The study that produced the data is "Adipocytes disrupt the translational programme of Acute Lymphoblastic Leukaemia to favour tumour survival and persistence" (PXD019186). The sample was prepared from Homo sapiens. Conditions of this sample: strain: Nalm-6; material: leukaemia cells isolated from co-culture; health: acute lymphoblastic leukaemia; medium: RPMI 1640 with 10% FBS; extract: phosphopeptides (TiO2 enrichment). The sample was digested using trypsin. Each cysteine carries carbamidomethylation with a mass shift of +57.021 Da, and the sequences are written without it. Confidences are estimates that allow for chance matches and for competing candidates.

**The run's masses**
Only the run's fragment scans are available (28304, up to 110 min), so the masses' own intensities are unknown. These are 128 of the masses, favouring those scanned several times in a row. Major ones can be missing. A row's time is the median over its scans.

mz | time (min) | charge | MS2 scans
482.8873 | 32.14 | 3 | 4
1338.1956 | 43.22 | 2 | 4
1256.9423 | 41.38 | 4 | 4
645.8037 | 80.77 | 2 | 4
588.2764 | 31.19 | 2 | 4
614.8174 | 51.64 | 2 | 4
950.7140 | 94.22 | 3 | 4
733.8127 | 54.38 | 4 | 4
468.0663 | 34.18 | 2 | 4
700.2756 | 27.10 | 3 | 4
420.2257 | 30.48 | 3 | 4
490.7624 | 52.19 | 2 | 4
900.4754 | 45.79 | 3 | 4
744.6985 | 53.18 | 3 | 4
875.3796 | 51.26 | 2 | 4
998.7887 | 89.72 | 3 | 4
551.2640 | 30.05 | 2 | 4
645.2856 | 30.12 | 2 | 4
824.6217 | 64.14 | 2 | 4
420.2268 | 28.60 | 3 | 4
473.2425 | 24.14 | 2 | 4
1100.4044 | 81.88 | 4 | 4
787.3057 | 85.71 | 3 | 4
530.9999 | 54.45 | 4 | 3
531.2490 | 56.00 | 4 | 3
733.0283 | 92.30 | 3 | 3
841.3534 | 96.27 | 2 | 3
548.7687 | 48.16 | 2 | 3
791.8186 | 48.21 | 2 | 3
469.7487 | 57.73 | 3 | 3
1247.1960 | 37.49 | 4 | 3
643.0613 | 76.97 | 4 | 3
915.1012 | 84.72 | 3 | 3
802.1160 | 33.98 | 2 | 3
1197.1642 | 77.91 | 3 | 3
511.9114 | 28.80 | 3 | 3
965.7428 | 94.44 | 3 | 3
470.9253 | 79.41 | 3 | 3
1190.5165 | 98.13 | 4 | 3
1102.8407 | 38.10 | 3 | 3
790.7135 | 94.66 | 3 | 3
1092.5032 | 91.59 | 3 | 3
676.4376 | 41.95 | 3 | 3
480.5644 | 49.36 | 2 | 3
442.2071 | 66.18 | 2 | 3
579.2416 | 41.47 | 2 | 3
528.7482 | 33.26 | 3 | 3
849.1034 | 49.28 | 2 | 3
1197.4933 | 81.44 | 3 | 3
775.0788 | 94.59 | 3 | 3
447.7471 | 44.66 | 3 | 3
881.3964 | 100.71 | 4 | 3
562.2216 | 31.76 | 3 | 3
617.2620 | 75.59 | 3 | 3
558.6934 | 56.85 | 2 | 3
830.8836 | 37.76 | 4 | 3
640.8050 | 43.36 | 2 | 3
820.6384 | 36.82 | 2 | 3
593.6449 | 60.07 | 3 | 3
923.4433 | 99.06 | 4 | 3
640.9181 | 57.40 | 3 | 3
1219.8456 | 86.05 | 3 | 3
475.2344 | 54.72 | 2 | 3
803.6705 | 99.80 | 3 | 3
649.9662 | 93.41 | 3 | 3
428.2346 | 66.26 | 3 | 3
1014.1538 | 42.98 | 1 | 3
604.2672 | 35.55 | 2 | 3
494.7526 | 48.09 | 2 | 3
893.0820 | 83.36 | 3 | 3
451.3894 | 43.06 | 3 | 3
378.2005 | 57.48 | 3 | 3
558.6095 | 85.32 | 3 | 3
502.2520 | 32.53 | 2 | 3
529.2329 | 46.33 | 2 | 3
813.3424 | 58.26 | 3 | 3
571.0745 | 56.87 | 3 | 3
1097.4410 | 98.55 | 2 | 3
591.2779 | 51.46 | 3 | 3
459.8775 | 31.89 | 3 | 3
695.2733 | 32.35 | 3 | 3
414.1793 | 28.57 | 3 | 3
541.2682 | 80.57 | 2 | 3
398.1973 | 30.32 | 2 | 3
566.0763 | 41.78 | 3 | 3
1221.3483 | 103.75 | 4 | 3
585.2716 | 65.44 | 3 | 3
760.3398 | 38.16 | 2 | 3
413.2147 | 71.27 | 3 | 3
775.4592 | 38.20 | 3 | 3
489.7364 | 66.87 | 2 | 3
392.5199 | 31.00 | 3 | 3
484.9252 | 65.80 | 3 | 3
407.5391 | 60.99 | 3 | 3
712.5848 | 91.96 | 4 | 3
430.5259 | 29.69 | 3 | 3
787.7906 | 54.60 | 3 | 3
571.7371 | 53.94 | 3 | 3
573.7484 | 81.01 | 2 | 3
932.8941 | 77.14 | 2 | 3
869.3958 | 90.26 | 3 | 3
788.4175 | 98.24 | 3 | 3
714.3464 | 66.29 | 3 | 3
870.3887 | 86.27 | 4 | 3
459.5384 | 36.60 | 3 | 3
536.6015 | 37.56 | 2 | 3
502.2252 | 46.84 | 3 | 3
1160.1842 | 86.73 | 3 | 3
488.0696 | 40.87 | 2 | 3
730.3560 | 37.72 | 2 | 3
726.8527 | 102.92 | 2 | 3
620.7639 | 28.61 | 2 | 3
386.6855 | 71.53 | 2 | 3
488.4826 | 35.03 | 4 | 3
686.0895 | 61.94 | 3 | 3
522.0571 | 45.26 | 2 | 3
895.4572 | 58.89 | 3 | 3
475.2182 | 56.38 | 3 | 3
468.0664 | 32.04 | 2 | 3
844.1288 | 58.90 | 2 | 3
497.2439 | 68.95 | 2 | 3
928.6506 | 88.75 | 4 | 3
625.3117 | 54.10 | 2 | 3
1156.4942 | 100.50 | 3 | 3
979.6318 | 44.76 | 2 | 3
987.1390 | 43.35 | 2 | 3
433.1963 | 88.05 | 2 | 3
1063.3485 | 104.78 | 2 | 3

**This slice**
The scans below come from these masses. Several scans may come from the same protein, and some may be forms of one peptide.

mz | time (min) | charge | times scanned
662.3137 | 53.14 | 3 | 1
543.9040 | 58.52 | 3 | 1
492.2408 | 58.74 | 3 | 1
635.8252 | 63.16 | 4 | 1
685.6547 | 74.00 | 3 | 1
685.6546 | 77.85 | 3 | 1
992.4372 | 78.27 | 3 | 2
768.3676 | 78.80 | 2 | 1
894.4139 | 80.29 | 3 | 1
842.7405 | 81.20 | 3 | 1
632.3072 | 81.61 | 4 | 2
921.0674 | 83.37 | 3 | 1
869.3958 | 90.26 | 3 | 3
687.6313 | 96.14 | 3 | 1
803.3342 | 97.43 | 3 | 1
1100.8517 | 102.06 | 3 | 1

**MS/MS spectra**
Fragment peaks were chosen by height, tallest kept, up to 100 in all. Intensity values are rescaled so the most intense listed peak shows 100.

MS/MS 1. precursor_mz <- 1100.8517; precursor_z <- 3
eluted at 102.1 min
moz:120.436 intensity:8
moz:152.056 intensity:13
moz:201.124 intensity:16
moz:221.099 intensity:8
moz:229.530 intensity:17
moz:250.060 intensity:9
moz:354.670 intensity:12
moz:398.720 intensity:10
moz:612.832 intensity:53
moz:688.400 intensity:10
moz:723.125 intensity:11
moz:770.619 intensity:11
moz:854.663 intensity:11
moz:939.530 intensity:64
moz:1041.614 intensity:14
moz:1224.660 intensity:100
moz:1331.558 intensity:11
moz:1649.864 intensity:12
Top candidate: SLLNLS[Phospho]TNADSQSSSDFEVPSTPEAELPKR at M+1 - 10%; SLLNLSTNADSQSSS[Phospho]DFEVPSTPEAELPKR at M+1 - 10%; SLLNLSTNADS[Phospho]QSSSDFEVPSTPEAELPKR at M+1 - 10%; SLLNLSTNADSQS[Phospho]SSDFEVPSTPEAELPKR at M+1 - 10%; something unlisted - 60%
The peaks do not settle the modification site.
From: Protein artemis (DCLRE1C, Q96SD1), if the peptide is right
Fragment assignments (top candidate): b2 at 201.12, y11 2+ at 612.83, y8 at 939.53, y11 at 1224.66

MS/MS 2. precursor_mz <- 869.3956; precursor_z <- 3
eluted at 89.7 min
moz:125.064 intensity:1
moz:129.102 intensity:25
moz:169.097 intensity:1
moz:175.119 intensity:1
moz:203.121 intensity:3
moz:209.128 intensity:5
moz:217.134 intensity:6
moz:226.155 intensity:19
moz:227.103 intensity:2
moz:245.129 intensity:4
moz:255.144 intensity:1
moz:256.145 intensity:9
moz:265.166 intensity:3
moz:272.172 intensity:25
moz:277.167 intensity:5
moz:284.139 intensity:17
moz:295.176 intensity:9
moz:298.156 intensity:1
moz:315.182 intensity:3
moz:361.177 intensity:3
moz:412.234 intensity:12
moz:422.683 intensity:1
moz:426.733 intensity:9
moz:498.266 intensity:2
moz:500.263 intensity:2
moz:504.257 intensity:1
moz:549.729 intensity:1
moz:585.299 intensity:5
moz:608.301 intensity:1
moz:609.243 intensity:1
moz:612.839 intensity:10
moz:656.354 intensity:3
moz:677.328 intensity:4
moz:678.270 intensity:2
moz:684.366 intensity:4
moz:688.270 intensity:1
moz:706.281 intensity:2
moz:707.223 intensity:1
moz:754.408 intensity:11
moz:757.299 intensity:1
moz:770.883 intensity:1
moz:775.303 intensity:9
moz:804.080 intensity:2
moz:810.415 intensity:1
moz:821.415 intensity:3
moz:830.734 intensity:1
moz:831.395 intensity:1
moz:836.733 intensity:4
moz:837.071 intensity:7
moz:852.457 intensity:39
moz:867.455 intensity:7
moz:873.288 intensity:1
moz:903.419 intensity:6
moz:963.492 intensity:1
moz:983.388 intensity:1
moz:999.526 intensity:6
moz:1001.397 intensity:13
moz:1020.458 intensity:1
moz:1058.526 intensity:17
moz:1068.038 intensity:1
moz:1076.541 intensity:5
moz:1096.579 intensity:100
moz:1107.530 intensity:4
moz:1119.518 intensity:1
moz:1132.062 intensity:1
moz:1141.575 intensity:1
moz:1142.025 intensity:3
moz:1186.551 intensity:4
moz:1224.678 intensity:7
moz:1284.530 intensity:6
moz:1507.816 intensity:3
Top candidate: KPS[Phospho]PSES[Phospho]PEPWKPFPAVSPEPR - 98%
From: Chromosome alignment-maintaining phosphoprotein 1 (CHAMP1, Q96JM3)
Fragment assignments: internal PA at 169.10, y1 at 175.12, b2-NH3 at 209.13, internal PF-CO at 217.13, b2 at 226.16, internal PE at 227.10, internal PF at 245.13, y2-NH3 at 255.14, internal PW-CO at 256.15, y2 at 272.17, internal PW at 284.14, b3-H3PO4 at 295.18, internal WK at 315.18, internal PWK at 412.23, y8 2+ at 426.73, y4 at 498.27, y9 2+ at 500.26, b10-H3PO4 2+ at 549.73, y5 at 585.30, b6-H3PO4 at 608.30, y11 2+ at 612.84, internal PWKPF at 656.35, y6 at 684.37, b6-H2O at 688.27, b6 at 706.28, y13 2+ at 754.41, b7-H3PO4 at 775.30, y14-NH3 2+ at 810.42, prec-H3PO4 3+ at 836.73, prec-H3PO4 3+ isotope at 837.07, y8 at 852.46, y15 2+ at 867.46, b7 at 873.29, y9 at 999.53, b9-H3PO4 at 1001.40, y19-H3PO4 2+ at 1058.53, y10 at 1096.58, y20-H3PO4 2+ at 1142.03, y11 at 1224.68, b11-H3PO4 at 1284.53, y13 at 1507.82

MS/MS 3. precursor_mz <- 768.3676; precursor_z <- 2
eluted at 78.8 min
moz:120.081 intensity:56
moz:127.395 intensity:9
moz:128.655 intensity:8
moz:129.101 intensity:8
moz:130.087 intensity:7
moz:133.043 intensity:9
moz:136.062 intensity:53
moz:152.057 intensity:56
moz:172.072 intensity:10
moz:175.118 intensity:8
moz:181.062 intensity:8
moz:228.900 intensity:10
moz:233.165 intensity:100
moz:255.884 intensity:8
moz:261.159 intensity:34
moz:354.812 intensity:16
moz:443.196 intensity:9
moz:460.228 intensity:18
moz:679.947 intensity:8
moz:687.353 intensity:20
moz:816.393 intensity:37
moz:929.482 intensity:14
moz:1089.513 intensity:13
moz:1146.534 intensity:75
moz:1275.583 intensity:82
Top candidate: FIEGCLENLGNNR - 99%
From: Ubiquitin carboxyl-terminal hydrolase 34 (USP34, Q70CQ2)
Fragment assignments: immonium F at 120.08, immonium C(cam) at 133.04, internal GN at 172.07, y1 at 175.12, a2 at 233.17, b2 at 261.16, y4-NH3 at 443.20, y4 at 460.23, y6 at 687.35, y7 at 816.39, y8 at 929.48, y9 at 1089.51, y10 at 1146.53, y11 at 1275.58

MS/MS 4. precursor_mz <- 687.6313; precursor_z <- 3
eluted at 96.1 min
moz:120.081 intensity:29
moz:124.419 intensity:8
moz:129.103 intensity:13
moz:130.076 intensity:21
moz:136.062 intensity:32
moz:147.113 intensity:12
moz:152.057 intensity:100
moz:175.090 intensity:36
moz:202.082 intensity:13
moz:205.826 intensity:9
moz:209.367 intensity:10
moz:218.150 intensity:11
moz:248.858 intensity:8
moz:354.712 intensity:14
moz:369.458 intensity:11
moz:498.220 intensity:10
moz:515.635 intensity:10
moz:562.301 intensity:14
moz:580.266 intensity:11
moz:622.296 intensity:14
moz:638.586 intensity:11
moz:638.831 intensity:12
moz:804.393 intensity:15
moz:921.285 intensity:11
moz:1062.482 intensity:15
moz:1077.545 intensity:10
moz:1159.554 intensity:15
Top candidate: MAS[Phospho]NIFGTPEENQASWAK - 60%; MASNIFGT[Phospho]PEENQASWAK - 30%
The peaks do not settle the modification site.
From: Jupiter microtubule associated homolog 1 (JPT1, Q9UK76)
Fragment assignments (top candidate): immonium F at 120.08, y1-H2O at 129.10, y1 at 147.11, a2 at 175.09, y2 at 218.15, y5 at 562.30, y10 2+ at 580.27, y7 at 804.39, y9 at 1062.48, y10 at 1159.55

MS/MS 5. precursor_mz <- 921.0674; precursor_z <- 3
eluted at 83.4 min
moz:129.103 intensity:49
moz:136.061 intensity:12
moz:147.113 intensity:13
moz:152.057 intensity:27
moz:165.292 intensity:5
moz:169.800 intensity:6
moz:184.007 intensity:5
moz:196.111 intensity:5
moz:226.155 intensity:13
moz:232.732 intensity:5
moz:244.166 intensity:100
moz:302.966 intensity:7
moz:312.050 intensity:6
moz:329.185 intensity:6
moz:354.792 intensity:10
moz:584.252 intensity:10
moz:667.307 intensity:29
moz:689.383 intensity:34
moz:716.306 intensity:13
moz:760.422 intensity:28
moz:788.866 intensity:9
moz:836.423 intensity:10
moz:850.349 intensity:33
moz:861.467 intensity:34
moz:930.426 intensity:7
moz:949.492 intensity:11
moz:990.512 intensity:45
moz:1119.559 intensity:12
Top candidate: KSFSKEELMS[Phospho]S[Phospho]DLEETAGSTSIPK - 60%; KSFS[Phospho]KEELMS[Phospho]SDLEETAGSTSIPK - 5%; KS[Phospho]FSKEELMS[Phospho]SDLEETAGSTSIPK - 5%; KSFS[Phospho]KEELMSS[Phospho]DLEETAGSTSIPK - 5%; something unlisted - 25%
The peaks do not settle the modification site.
From: Nucleolar protein 56 (NOP56, O00567), if the peptide is right
Fragment assignments (top candidate): y1-H2O at 129.10, y1 at 147.11, y2-H2O at 226.16, y2 at 244.17, y7 at 689.38, b12-H3PO4 2+ at 716.31, y8 at 760.42, b7 at 836.42, y9 at 861.47, b8 at 949.49, y10 at 990.51, y11 at 1119.56

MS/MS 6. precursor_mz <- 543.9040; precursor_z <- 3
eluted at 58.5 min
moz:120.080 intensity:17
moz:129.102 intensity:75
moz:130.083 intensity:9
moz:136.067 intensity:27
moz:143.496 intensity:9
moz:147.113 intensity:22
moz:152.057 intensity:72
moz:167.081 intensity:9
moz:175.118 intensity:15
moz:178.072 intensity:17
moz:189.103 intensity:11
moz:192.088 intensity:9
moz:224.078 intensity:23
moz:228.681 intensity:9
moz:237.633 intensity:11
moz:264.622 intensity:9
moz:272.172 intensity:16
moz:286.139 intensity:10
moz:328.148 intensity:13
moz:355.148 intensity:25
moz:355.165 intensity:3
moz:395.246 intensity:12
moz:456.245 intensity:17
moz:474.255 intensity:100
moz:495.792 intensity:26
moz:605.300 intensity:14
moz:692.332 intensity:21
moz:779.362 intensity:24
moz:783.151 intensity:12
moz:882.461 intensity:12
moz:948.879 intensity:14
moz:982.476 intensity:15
Top candidate: KKT[Phospho]VS[Phospho]FSSMPTEK - 85%; KKTVS[Phospho]FS[Phospho]SMPTEK - 5%
The peaks do not settle the modification site.
From: Inactive phospholipase C-like protein 2 (PLCL2, Q9UPR0)
Fragment assignments (top candidate): immonium F at 120.08, b2 2+ at 129.10, y1 at 147.11, y3 2+ at 189.10, y4 2+ at 237.63, y4-H2O at 456.25, y4 at 474.26, y5 at 605.30, y6 at 692.33, y7 at 779.36

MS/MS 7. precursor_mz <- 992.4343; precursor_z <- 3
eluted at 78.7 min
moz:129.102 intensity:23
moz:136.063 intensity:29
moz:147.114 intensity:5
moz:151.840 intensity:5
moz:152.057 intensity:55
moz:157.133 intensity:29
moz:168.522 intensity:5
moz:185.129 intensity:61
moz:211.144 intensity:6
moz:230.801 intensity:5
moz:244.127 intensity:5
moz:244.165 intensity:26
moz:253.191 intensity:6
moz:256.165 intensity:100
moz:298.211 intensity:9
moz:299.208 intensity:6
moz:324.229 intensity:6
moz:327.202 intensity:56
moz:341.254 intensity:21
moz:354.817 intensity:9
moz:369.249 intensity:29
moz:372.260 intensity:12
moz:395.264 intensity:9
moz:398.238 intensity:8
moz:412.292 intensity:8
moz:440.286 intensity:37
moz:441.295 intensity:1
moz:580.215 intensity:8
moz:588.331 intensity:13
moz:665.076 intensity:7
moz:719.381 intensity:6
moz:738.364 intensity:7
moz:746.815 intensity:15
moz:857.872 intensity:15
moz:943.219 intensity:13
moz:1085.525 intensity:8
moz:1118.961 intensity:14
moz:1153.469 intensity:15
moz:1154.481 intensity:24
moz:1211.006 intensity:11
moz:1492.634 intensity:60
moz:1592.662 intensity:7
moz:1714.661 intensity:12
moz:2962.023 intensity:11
Top candidate: LAALALASSENSSST[Phospho]PEECEEMSEKPK - 20%; LAALALAS[Phospho]SENSSSTPEECEEMSEKPK - 15%; LAALALASSENSS[Phospho]STPEECEEMSEKPK - 15%; LAALALASSENS[Phospho]SSTPEECEEMSEKPK - 15%; something unlisted - 35%
The peaks do not settle the modification site.
From: Nucleolar protein 56 (NOP56, O00567), if the peptide is right
Fragment assignments (top candidate): y1-H2O at 129.10, y1 at 147.11, a2 at 157.13, b2 at 185.13, y2 at 244.17, b3 at 256.17, internal LAL at 298.21, internal AALA at 327.20, a4 at 341.25, b4 at 369.25, y3 at 372.26, a5 at 412.29, b5 at 440.29, y5 at 588.33, y6 at 719.38, y12 2+ at 746.82, y12 at 1492.63

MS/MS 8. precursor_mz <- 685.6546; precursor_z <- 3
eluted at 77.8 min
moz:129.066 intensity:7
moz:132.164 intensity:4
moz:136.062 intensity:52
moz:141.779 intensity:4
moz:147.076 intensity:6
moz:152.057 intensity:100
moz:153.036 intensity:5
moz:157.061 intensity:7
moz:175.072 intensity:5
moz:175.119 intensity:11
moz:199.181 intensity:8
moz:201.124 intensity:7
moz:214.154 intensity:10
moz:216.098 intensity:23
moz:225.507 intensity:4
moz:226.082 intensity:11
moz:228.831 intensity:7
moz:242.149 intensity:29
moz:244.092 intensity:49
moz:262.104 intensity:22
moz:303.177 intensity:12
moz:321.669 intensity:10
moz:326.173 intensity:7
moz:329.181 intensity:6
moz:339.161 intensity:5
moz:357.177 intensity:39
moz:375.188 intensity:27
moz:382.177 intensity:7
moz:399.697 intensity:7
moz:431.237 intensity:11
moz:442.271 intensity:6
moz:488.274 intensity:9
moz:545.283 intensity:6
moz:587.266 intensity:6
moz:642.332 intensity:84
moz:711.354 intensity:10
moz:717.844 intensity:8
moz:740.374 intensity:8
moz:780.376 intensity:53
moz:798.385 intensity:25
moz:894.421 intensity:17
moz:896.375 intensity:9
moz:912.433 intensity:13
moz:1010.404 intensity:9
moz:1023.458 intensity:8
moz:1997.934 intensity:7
Top candidate: SSSLIQLTSQNSS[Phospho]PNQQR - 95%
From: Cleavage and polyadenylation specificity factor subunit 4 (CPSF4, O95639)
Fragment assignments: a2 at 147.08, b2-H2O at 157.06, b2 at 175.07, y1 at 175.12, internal SL at 201.12, internal IQ-CO at 214.15, internal SQ at 216.10, internal IQ at 242.15, b3-H2O at 244.09, b3 at 262.10, y2 at 303.18, y5 2+ at 321.67, b4-H2O at 357.18, b4 at 375.19, y7-H3PO4 2+ at 399.70, y3 at 431.24, b5 at 488.27, y4 at 545.28, y5 at 642.33, y6-H3PO4 at 711.35, y7-H3PO4 at 798.39, y8-H3PO4 at 912.43, y8 at 1010.40

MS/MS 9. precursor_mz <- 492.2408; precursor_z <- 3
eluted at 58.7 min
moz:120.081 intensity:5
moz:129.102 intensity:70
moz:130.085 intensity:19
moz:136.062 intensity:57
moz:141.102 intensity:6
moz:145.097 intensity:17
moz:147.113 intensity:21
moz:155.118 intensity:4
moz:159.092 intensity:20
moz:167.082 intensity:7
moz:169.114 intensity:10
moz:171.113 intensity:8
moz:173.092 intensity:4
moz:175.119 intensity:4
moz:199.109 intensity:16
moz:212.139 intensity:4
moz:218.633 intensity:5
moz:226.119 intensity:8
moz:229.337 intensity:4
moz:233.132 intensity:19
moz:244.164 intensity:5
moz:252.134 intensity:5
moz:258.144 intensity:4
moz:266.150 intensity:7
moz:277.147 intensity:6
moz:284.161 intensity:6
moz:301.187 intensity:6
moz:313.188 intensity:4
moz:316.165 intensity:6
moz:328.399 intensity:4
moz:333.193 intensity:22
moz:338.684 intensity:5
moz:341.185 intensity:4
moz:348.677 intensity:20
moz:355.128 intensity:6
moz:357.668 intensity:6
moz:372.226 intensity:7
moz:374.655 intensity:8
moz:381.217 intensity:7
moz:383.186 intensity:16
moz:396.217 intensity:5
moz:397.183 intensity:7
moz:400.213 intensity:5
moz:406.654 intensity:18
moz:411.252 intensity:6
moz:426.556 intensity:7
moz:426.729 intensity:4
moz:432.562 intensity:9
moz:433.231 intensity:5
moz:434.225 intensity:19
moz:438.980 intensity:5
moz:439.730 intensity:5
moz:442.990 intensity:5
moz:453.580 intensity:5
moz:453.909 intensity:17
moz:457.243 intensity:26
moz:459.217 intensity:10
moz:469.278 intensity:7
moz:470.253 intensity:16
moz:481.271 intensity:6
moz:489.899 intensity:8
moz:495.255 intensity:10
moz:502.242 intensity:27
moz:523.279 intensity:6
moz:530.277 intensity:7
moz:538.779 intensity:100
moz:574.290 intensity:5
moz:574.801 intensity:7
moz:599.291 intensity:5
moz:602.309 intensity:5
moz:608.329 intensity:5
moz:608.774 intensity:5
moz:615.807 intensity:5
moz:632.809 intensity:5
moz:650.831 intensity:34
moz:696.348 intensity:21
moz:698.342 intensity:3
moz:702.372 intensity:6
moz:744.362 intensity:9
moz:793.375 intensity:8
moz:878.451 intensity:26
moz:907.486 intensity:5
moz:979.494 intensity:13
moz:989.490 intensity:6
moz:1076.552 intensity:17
Top candidate: KTAPTLS[Phospho]PEHWK - 99%
From: Chromosome alignment-maintaining phosphoprotein 1 (CHAMP1, Q96JM3)
Fragment assignments: y1-H2O at 129.10, y1-NH3 at 130.09, y1 at 147.11, immonium W at 159.09, b2-H2O at 212.14, b3-NH3 at 284.16, b3 at 301.19, y2-NH3 at 316.17, y2 at 333.19, y5 2+ at 348.68, b4-NH3 at 381.22, y6-H3PO4 2+ at 383.19, y7-H3PO4 2+ at 439.73, y3 at 470.25, y9-H3PO4 2+ at 538.78, y4 at 599.29, y5 at 696.35, y7-H3PO4 at 878.45, b9-H3PO4 at 907.49, y8-H3PO4 at 979.49, y9-H3PO4 at 1076.55

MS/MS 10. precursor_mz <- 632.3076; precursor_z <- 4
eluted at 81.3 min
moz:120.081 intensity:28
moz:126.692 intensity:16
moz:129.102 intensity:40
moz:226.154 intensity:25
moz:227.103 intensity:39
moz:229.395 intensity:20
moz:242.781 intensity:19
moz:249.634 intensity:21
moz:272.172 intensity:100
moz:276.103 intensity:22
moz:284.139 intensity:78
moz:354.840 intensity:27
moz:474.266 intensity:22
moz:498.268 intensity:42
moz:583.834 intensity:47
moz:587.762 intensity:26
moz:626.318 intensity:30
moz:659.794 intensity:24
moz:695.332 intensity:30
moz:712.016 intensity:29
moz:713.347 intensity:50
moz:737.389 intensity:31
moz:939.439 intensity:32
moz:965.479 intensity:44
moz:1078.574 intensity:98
Compared with scan 2, the neutral mass is about 79.96 Da lighter. The peaks in common include scan 2's b2, y2 and y4. Shifted by that mass: that scan's b6 to 626.32.
Top candidate: KPSPSESPEPWKPFPAVS[Phospho]PEPR - 90%
From: Chromosome alignment-maintaining phosphoprotein 1 (CHAMP1, Q96JM3)
Fragment assignments: immonium F at 120.08, b2 at 226.15, internal PE at 227.10, y4 2+ at 249.63, y2 at 272.17, internal PW at 284.14, y4 at 498.27, b6 at 626.32, b7-H2O at 695.33, b7 at 713.35, y7-H3PO4 at 737.39, b9 at 939.44, y10-H3PO4 at 1078.57

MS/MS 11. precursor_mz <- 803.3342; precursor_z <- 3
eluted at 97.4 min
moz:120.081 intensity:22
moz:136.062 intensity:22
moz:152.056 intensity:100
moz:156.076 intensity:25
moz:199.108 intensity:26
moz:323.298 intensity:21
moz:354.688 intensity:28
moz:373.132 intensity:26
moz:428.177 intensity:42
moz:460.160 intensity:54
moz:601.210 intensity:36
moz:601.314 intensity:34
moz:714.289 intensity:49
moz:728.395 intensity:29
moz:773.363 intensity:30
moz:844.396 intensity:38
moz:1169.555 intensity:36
Top candidate: S[Phospho]CDGQALPSQDPEVALSLSCGH - 90%
From: Ubiquitin carboxyl-terminal hydrolase 34 (USP34, Q70CQ2)
Fragment assignments: y1 at 156.08, y3 at 373.13, internal PSQD at 428.18, y4 at 460.16, b6-H3PO4 at 601.21, b7-H3PO4 at 714.29, y7 at 773.36, y8 at 844.40, y11 at 1169.56

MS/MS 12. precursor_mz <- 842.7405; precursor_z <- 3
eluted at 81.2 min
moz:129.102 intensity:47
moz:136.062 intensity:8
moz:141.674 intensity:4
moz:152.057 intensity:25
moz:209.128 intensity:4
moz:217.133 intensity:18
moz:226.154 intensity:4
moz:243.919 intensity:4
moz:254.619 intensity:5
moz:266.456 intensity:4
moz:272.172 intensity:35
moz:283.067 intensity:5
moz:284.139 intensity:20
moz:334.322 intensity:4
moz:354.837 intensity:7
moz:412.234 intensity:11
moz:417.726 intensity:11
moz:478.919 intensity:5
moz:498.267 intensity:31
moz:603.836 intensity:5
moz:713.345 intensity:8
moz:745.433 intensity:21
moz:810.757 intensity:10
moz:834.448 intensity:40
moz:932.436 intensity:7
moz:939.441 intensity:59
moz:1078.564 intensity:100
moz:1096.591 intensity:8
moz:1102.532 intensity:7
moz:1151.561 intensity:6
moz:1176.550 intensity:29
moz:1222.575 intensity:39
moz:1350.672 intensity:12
Same neutral mass as scan 10, in a different charge state and at about the same time. Shared peaks include scan 10's b2, b7, b9, y2 and y4.
Top candidate: KPSPSESPEPWKPFPAVS[Phospho]PEPR - 90%
From: Chromosome alignment-maintaining phosphoprotein 1 (CHAMP1, Q96JM3)
Fragment assignments: b2-NH3 at 209.13, b2 at 226.15, y2 at 272.17, internal PW at 284.14, internal PWK at 412.23, y8-H3PO4 2+ at 417.73, y4 at 498.27, y11-H3PO4 2+ at 603.84, b7 at 713.35, y8-H3PO4 at 834.45, b9 at 939.44, y10-H3PO4 at 1078.56, y10 at 1176.55, b11 at 1222.58, b12 at 1350.67

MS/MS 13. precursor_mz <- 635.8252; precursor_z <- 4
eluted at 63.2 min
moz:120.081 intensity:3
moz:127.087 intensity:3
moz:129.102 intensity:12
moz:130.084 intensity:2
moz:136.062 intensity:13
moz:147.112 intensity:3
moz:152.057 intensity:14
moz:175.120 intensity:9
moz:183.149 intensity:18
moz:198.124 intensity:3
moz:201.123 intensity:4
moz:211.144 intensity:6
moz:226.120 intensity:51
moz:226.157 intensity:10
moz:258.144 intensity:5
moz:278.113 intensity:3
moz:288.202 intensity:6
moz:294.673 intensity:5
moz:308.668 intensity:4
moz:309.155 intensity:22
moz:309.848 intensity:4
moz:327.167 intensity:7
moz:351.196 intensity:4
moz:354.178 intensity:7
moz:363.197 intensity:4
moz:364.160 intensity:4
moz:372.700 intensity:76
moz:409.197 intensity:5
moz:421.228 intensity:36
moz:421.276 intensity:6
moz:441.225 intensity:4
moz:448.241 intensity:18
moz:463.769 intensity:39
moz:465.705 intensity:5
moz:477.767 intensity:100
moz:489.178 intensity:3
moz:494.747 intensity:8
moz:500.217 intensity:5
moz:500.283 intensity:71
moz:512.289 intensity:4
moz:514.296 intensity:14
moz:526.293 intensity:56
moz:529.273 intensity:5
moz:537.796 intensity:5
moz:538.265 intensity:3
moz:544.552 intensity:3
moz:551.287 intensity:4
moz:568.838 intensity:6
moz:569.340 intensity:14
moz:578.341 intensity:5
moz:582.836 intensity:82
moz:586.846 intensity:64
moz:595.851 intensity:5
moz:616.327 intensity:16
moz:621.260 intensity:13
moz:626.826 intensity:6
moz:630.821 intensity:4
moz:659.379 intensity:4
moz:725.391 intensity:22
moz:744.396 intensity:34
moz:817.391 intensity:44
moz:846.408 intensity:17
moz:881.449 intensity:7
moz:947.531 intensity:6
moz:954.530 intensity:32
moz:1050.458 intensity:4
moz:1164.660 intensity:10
Top candidate: RPGHPAQPLPLPQTASS[Phospho]PQPQQK - 80%; RPGHPAQPLPLPQTAS[Phospho]SPQPQQK - 20%
The peaks do not settle the modification site.
From: PH domain leucine-rich repeat-containing protein phosphatase 1 (PHLPP1, O60346)
Fragment assignments (top candidate): y1-H2O at 129.10, y1-NH3 at 130.08, y1 at 147.11, internal PL-CO at 183.15, internal QP-CO at 198.12, internal PL at 211.14, internal QP at 226.12, y2-NH3 at 258.14, b6 2+ at 308.67, internal PQT-H2O at 309.16, internal PQT at 327.17, b10 3+ at 351.20, internal QPQ at 354.18, y6 2+ at 363.20, b7 2+ at 372.70, b8 2+ at 421.23, y8-H3PO4 2+ at 441.23, b4 at 448.24, b9 2+ at 477.77, y4 at 500.28, b10 2+ at 526.29, b11 2+ at 582.84, b6 at 616.33, y6 at 725.39, b7 at 744.40, y8-H3PO4 at 881.45, b9 at 954.53, y9 at 1050.46, b11 at 1164.66

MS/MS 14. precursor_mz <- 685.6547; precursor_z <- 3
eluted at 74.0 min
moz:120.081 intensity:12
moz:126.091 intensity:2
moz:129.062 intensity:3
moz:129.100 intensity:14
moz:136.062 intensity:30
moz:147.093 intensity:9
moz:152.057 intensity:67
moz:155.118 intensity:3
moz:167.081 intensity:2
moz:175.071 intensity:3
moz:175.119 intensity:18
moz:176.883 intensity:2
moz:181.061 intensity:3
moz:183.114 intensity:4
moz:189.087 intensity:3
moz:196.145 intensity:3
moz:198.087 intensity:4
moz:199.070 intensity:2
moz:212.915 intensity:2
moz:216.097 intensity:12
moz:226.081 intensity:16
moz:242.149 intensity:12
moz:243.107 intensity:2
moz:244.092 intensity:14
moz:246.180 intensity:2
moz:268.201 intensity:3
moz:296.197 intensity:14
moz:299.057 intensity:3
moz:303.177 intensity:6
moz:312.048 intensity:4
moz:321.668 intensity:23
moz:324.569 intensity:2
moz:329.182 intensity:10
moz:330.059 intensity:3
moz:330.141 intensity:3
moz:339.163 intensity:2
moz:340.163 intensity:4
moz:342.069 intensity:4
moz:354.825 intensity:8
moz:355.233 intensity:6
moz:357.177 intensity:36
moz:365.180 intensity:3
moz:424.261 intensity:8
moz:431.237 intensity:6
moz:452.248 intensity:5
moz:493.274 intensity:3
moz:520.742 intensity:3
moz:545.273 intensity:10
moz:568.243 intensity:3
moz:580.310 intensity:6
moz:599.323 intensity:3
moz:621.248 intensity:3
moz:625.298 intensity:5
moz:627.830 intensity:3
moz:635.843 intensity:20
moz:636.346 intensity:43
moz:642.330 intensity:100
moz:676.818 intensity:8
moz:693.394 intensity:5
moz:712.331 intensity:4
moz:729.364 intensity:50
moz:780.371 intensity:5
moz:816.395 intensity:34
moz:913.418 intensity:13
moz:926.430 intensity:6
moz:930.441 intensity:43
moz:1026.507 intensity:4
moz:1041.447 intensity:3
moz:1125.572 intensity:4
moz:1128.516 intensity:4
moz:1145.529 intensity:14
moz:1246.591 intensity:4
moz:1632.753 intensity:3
Same precursor as scan 8, but 4 min earlier. A modification may sit on another residue here, which would move the fragments between the two sites. Recurring here: that scan's b2, y1, y2, y3, y4, y5 and y5 2+.
Top candidate: SSS[Phospho]LIQLTSQNSSPNQQR - 85%; S[Phospho]SSLIQLTSQNSSPNQQR - 5%
The peaks do not settle the modification site.
From: Cleavage and polyadenylation specificity factor subunit 4 (CPSF4, O95639)
Fragment assignments (top candidate): b2 at 175.07, y1 at 175.12, internal TS at 189.09, internal SQ-H2O at 198.09, internal SQ at 216.10, internal IQ at 242.15, internal QN at 243.11, b3-H3PO4 at 244.09, y2 at 303.18, y5 2+ at 321.67, internal SQN at 330.14, internal PNQ at 340.16, b3 at 342.07, internal LIQ at 355.23, b4-H3PO4 at 357.18, y6 2+ at 365.18, y3 at 431.24, y9-H2O 2+ at 520.74, y4 at 545.27, b5 at 568.24, y5-NH3 at 625.30, y5 at 642.33, y6-NH3 at 712.33, y6 at 729.36, y7 at 816.40, y8-NH3 at 913.42, y8 at 930.44, y10 at 1145.53

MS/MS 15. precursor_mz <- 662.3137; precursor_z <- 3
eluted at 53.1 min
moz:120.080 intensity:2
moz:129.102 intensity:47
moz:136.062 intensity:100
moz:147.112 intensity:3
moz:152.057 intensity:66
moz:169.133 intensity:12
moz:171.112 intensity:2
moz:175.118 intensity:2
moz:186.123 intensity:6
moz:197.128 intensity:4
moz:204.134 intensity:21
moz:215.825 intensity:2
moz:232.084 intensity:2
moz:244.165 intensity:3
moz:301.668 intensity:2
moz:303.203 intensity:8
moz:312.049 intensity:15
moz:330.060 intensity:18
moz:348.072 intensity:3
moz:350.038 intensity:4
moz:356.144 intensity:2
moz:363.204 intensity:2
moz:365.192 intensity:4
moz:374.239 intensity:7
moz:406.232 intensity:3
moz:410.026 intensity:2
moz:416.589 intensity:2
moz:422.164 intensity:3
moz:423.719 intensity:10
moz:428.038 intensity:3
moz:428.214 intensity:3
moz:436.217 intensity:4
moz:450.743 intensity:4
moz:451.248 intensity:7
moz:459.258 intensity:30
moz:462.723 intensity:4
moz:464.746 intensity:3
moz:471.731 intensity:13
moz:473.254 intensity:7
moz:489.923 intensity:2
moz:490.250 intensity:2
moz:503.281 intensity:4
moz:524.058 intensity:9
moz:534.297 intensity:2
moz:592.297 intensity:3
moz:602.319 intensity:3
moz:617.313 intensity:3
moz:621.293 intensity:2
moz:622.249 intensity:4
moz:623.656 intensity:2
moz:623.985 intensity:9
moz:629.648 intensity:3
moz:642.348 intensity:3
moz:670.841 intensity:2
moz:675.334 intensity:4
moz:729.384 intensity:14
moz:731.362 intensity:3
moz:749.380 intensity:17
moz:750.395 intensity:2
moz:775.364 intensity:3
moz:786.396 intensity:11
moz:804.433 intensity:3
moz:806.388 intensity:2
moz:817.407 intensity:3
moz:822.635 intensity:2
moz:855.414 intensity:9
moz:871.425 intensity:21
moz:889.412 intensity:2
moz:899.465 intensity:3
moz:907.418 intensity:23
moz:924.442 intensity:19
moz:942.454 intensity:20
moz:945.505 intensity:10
Top candidate: KFSKEEPVSS[Phospho]GPEEAVGK - 90%; KFSKEEPVS[Phospho]SGPEEAVGK - 5%
The peaks do not settle the modification site.
From: Nucleolar protein 56 (NOP56, O00567)
Fragment assignments (top candidate): immonium F at 120.08, y1-H2O at 129.10, y1 at 147.11, y2-H2O at 186.12, y2 at 204.13, b5-H2O 2+ at 301.67, y3 at 303.20, internal EEP at 356.14, b3 at 363.20, y7 2+ at 365.19, y4 at 374.24, b7 2+ at 423.72, y9-H3PO4 2+ at 428.21, b8-NH3 2+ at 464.75, y10-H3PO4 2+ at 471.73, b8 2+ at 473.25, y5 at 503.28, prec-H3PO4 3+ at 629.65, y7 at 729.38, b6-H2O at 731.36, b6 at 749.38, y8 at 786.40, y16-H3PO4 2+ at 806.39, y9-H3PO4 at 855.41, y10-H3PO4 at 942.45, b8 at 945.51

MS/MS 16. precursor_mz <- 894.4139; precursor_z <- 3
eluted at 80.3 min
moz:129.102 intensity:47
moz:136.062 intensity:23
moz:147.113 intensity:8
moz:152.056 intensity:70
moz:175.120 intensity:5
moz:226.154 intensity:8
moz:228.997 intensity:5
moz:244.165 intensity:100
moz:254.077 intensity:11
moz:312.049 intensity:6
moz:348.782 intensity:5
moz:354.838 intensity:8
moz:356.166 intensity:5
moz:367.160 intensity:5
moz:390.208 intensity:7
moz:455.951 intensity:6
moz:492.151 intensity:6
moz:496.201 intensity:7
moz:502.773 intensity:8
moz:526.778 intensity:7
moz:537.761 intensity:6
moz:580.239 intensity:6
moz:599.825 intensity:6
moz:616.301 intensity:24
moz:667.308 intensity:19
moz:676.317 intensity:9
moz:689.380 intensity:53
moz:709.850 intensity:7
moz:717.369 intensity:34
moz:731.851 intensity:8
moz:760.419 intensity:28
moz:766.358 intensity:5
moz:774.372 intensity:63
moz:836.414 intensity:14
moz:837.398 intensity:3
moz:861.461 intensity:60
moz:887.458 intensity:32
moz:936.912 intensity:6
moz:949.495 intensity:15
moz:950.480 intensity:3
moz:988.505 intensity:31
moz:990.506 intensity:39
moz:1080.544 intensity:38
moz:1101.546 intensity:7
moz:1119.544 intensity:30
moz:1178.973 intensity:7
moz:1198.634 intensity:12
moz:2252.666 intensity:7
Top candidate: KSFSKEELMSS[Phospho]DLEETAGSTSIPK - 55%; KSFSKEELMS[Phospho]SDLEETAGSTSIPK - 35%
The peaks do not settle the modification site.
From: Nucleolar protein 56 (NOP56, O00567)
Fragment assignments (top candidate): y1-H2O at 129.10, y1 at 147.11, y2-H2O at 226.15, y2 at 244.17, b12-H3PO4 2+ at 676.32, y7 at 689.38, y8 at 760.42, b7 at 836.41, y9 at 861.46, b8 at 949.50, y10 at 990.51, b9 at 1080.54, y11-H2O at 1101.55, y11 at 1119.54

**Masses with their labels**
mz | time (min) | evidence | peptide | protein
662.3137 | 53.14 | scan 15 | KFSKEEPVSS[Phospho]GPEEAVGK (site uncertain) | NOP56
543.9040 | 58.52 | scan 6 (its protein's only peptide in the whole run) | KKT[Phospho]VS[Phospho]FSSMPTEK (site uncertain) | PLCL2 (rests on one peptide)
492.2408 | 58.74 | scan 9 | KTAPTLS[Phospho]PEHWK | CHAMP1
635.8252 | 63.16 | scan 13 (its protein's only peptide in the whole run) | RPGHPAQPLPLPQTASS[Phospho]PQPQQK (site uncertain) | PHLPP1 (rests on one peptide)
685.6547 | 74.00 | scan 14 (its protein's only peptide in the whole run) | SSS[Phospho]LIQLTSQNSSPNQQR (site uncertain) | CPSF4 (rests on one peptide)
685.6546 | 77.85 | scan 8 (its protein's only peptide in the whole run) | SSSLIQLTSQNSS[Phospho]PNQQR | CPSF4 (rests on one peptide)
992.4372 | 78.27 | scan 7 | LAALALASSENSSST[Phospho]PEECEEMSEKPK (only a guess) | NOP56, if the peptide is right
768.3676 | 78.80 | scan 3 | FIEGCLENLGNNR | USP34
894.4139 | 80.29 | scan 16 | KSFSKEELMSS[Phospho]DLEETAGSTSIPK (site uncertain) | NOP56
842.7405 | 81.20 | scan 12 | KPSPSESPEPWKPFPAVS[Phospho]PEPR | CHAMP1
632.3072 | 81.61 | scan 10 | KPSPSESPEPWKPFPAVS[Phospho]PEPR | CHAMP1
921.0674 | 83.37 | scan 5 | KSFSKEELMS[Phospho]S[Phospho]DLEETAGSTSIPK (uncertain) | NOP56, if the peptide is right
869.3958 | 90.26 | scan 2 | KPS[Phospho]PSES[Phospho]PEPWKPFPAVSPEPR | CHAMP1
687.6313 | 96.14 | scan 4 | MAS[Phospho]NIFGTPEENQASWAK (site uncertain) | JPT1
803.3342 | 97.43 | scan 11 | S[Phospho]CDGQALPSQDPEVALSLSCGH | USP34
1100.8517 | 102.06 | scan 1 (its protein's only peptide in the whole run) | SLLNLS[Phospho]TNADSQSSSDFEVPSTPEAELPKR at M+1 (only a guess) | DCLRE1C, if the peptide is right (rests on one peptide)

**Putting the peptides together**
- Scans 2, 9, 10 and 12: 2 peptides of Chromosome alignment-maintaining phosphoprotein 1 (CHAMP1, Q96JM3). These scans cover residues 280-301 and 399-410 of its 812 residues.
- Scans 3 and 11: 2 peptides of Ubiquitin carboxyl-terminal hydrolase 34 (USP34, Q70CQ2). These scans cover residues 903-915 and 3485-3506 of its 3546 residues.
- Scans 15 and 16: 2 peptides of Nucleolar protein 56 (NOP56, O00567). These scans cover residues 510-533 and 561-578 of its 594 residues. Scans 5 and 7 may belong here too.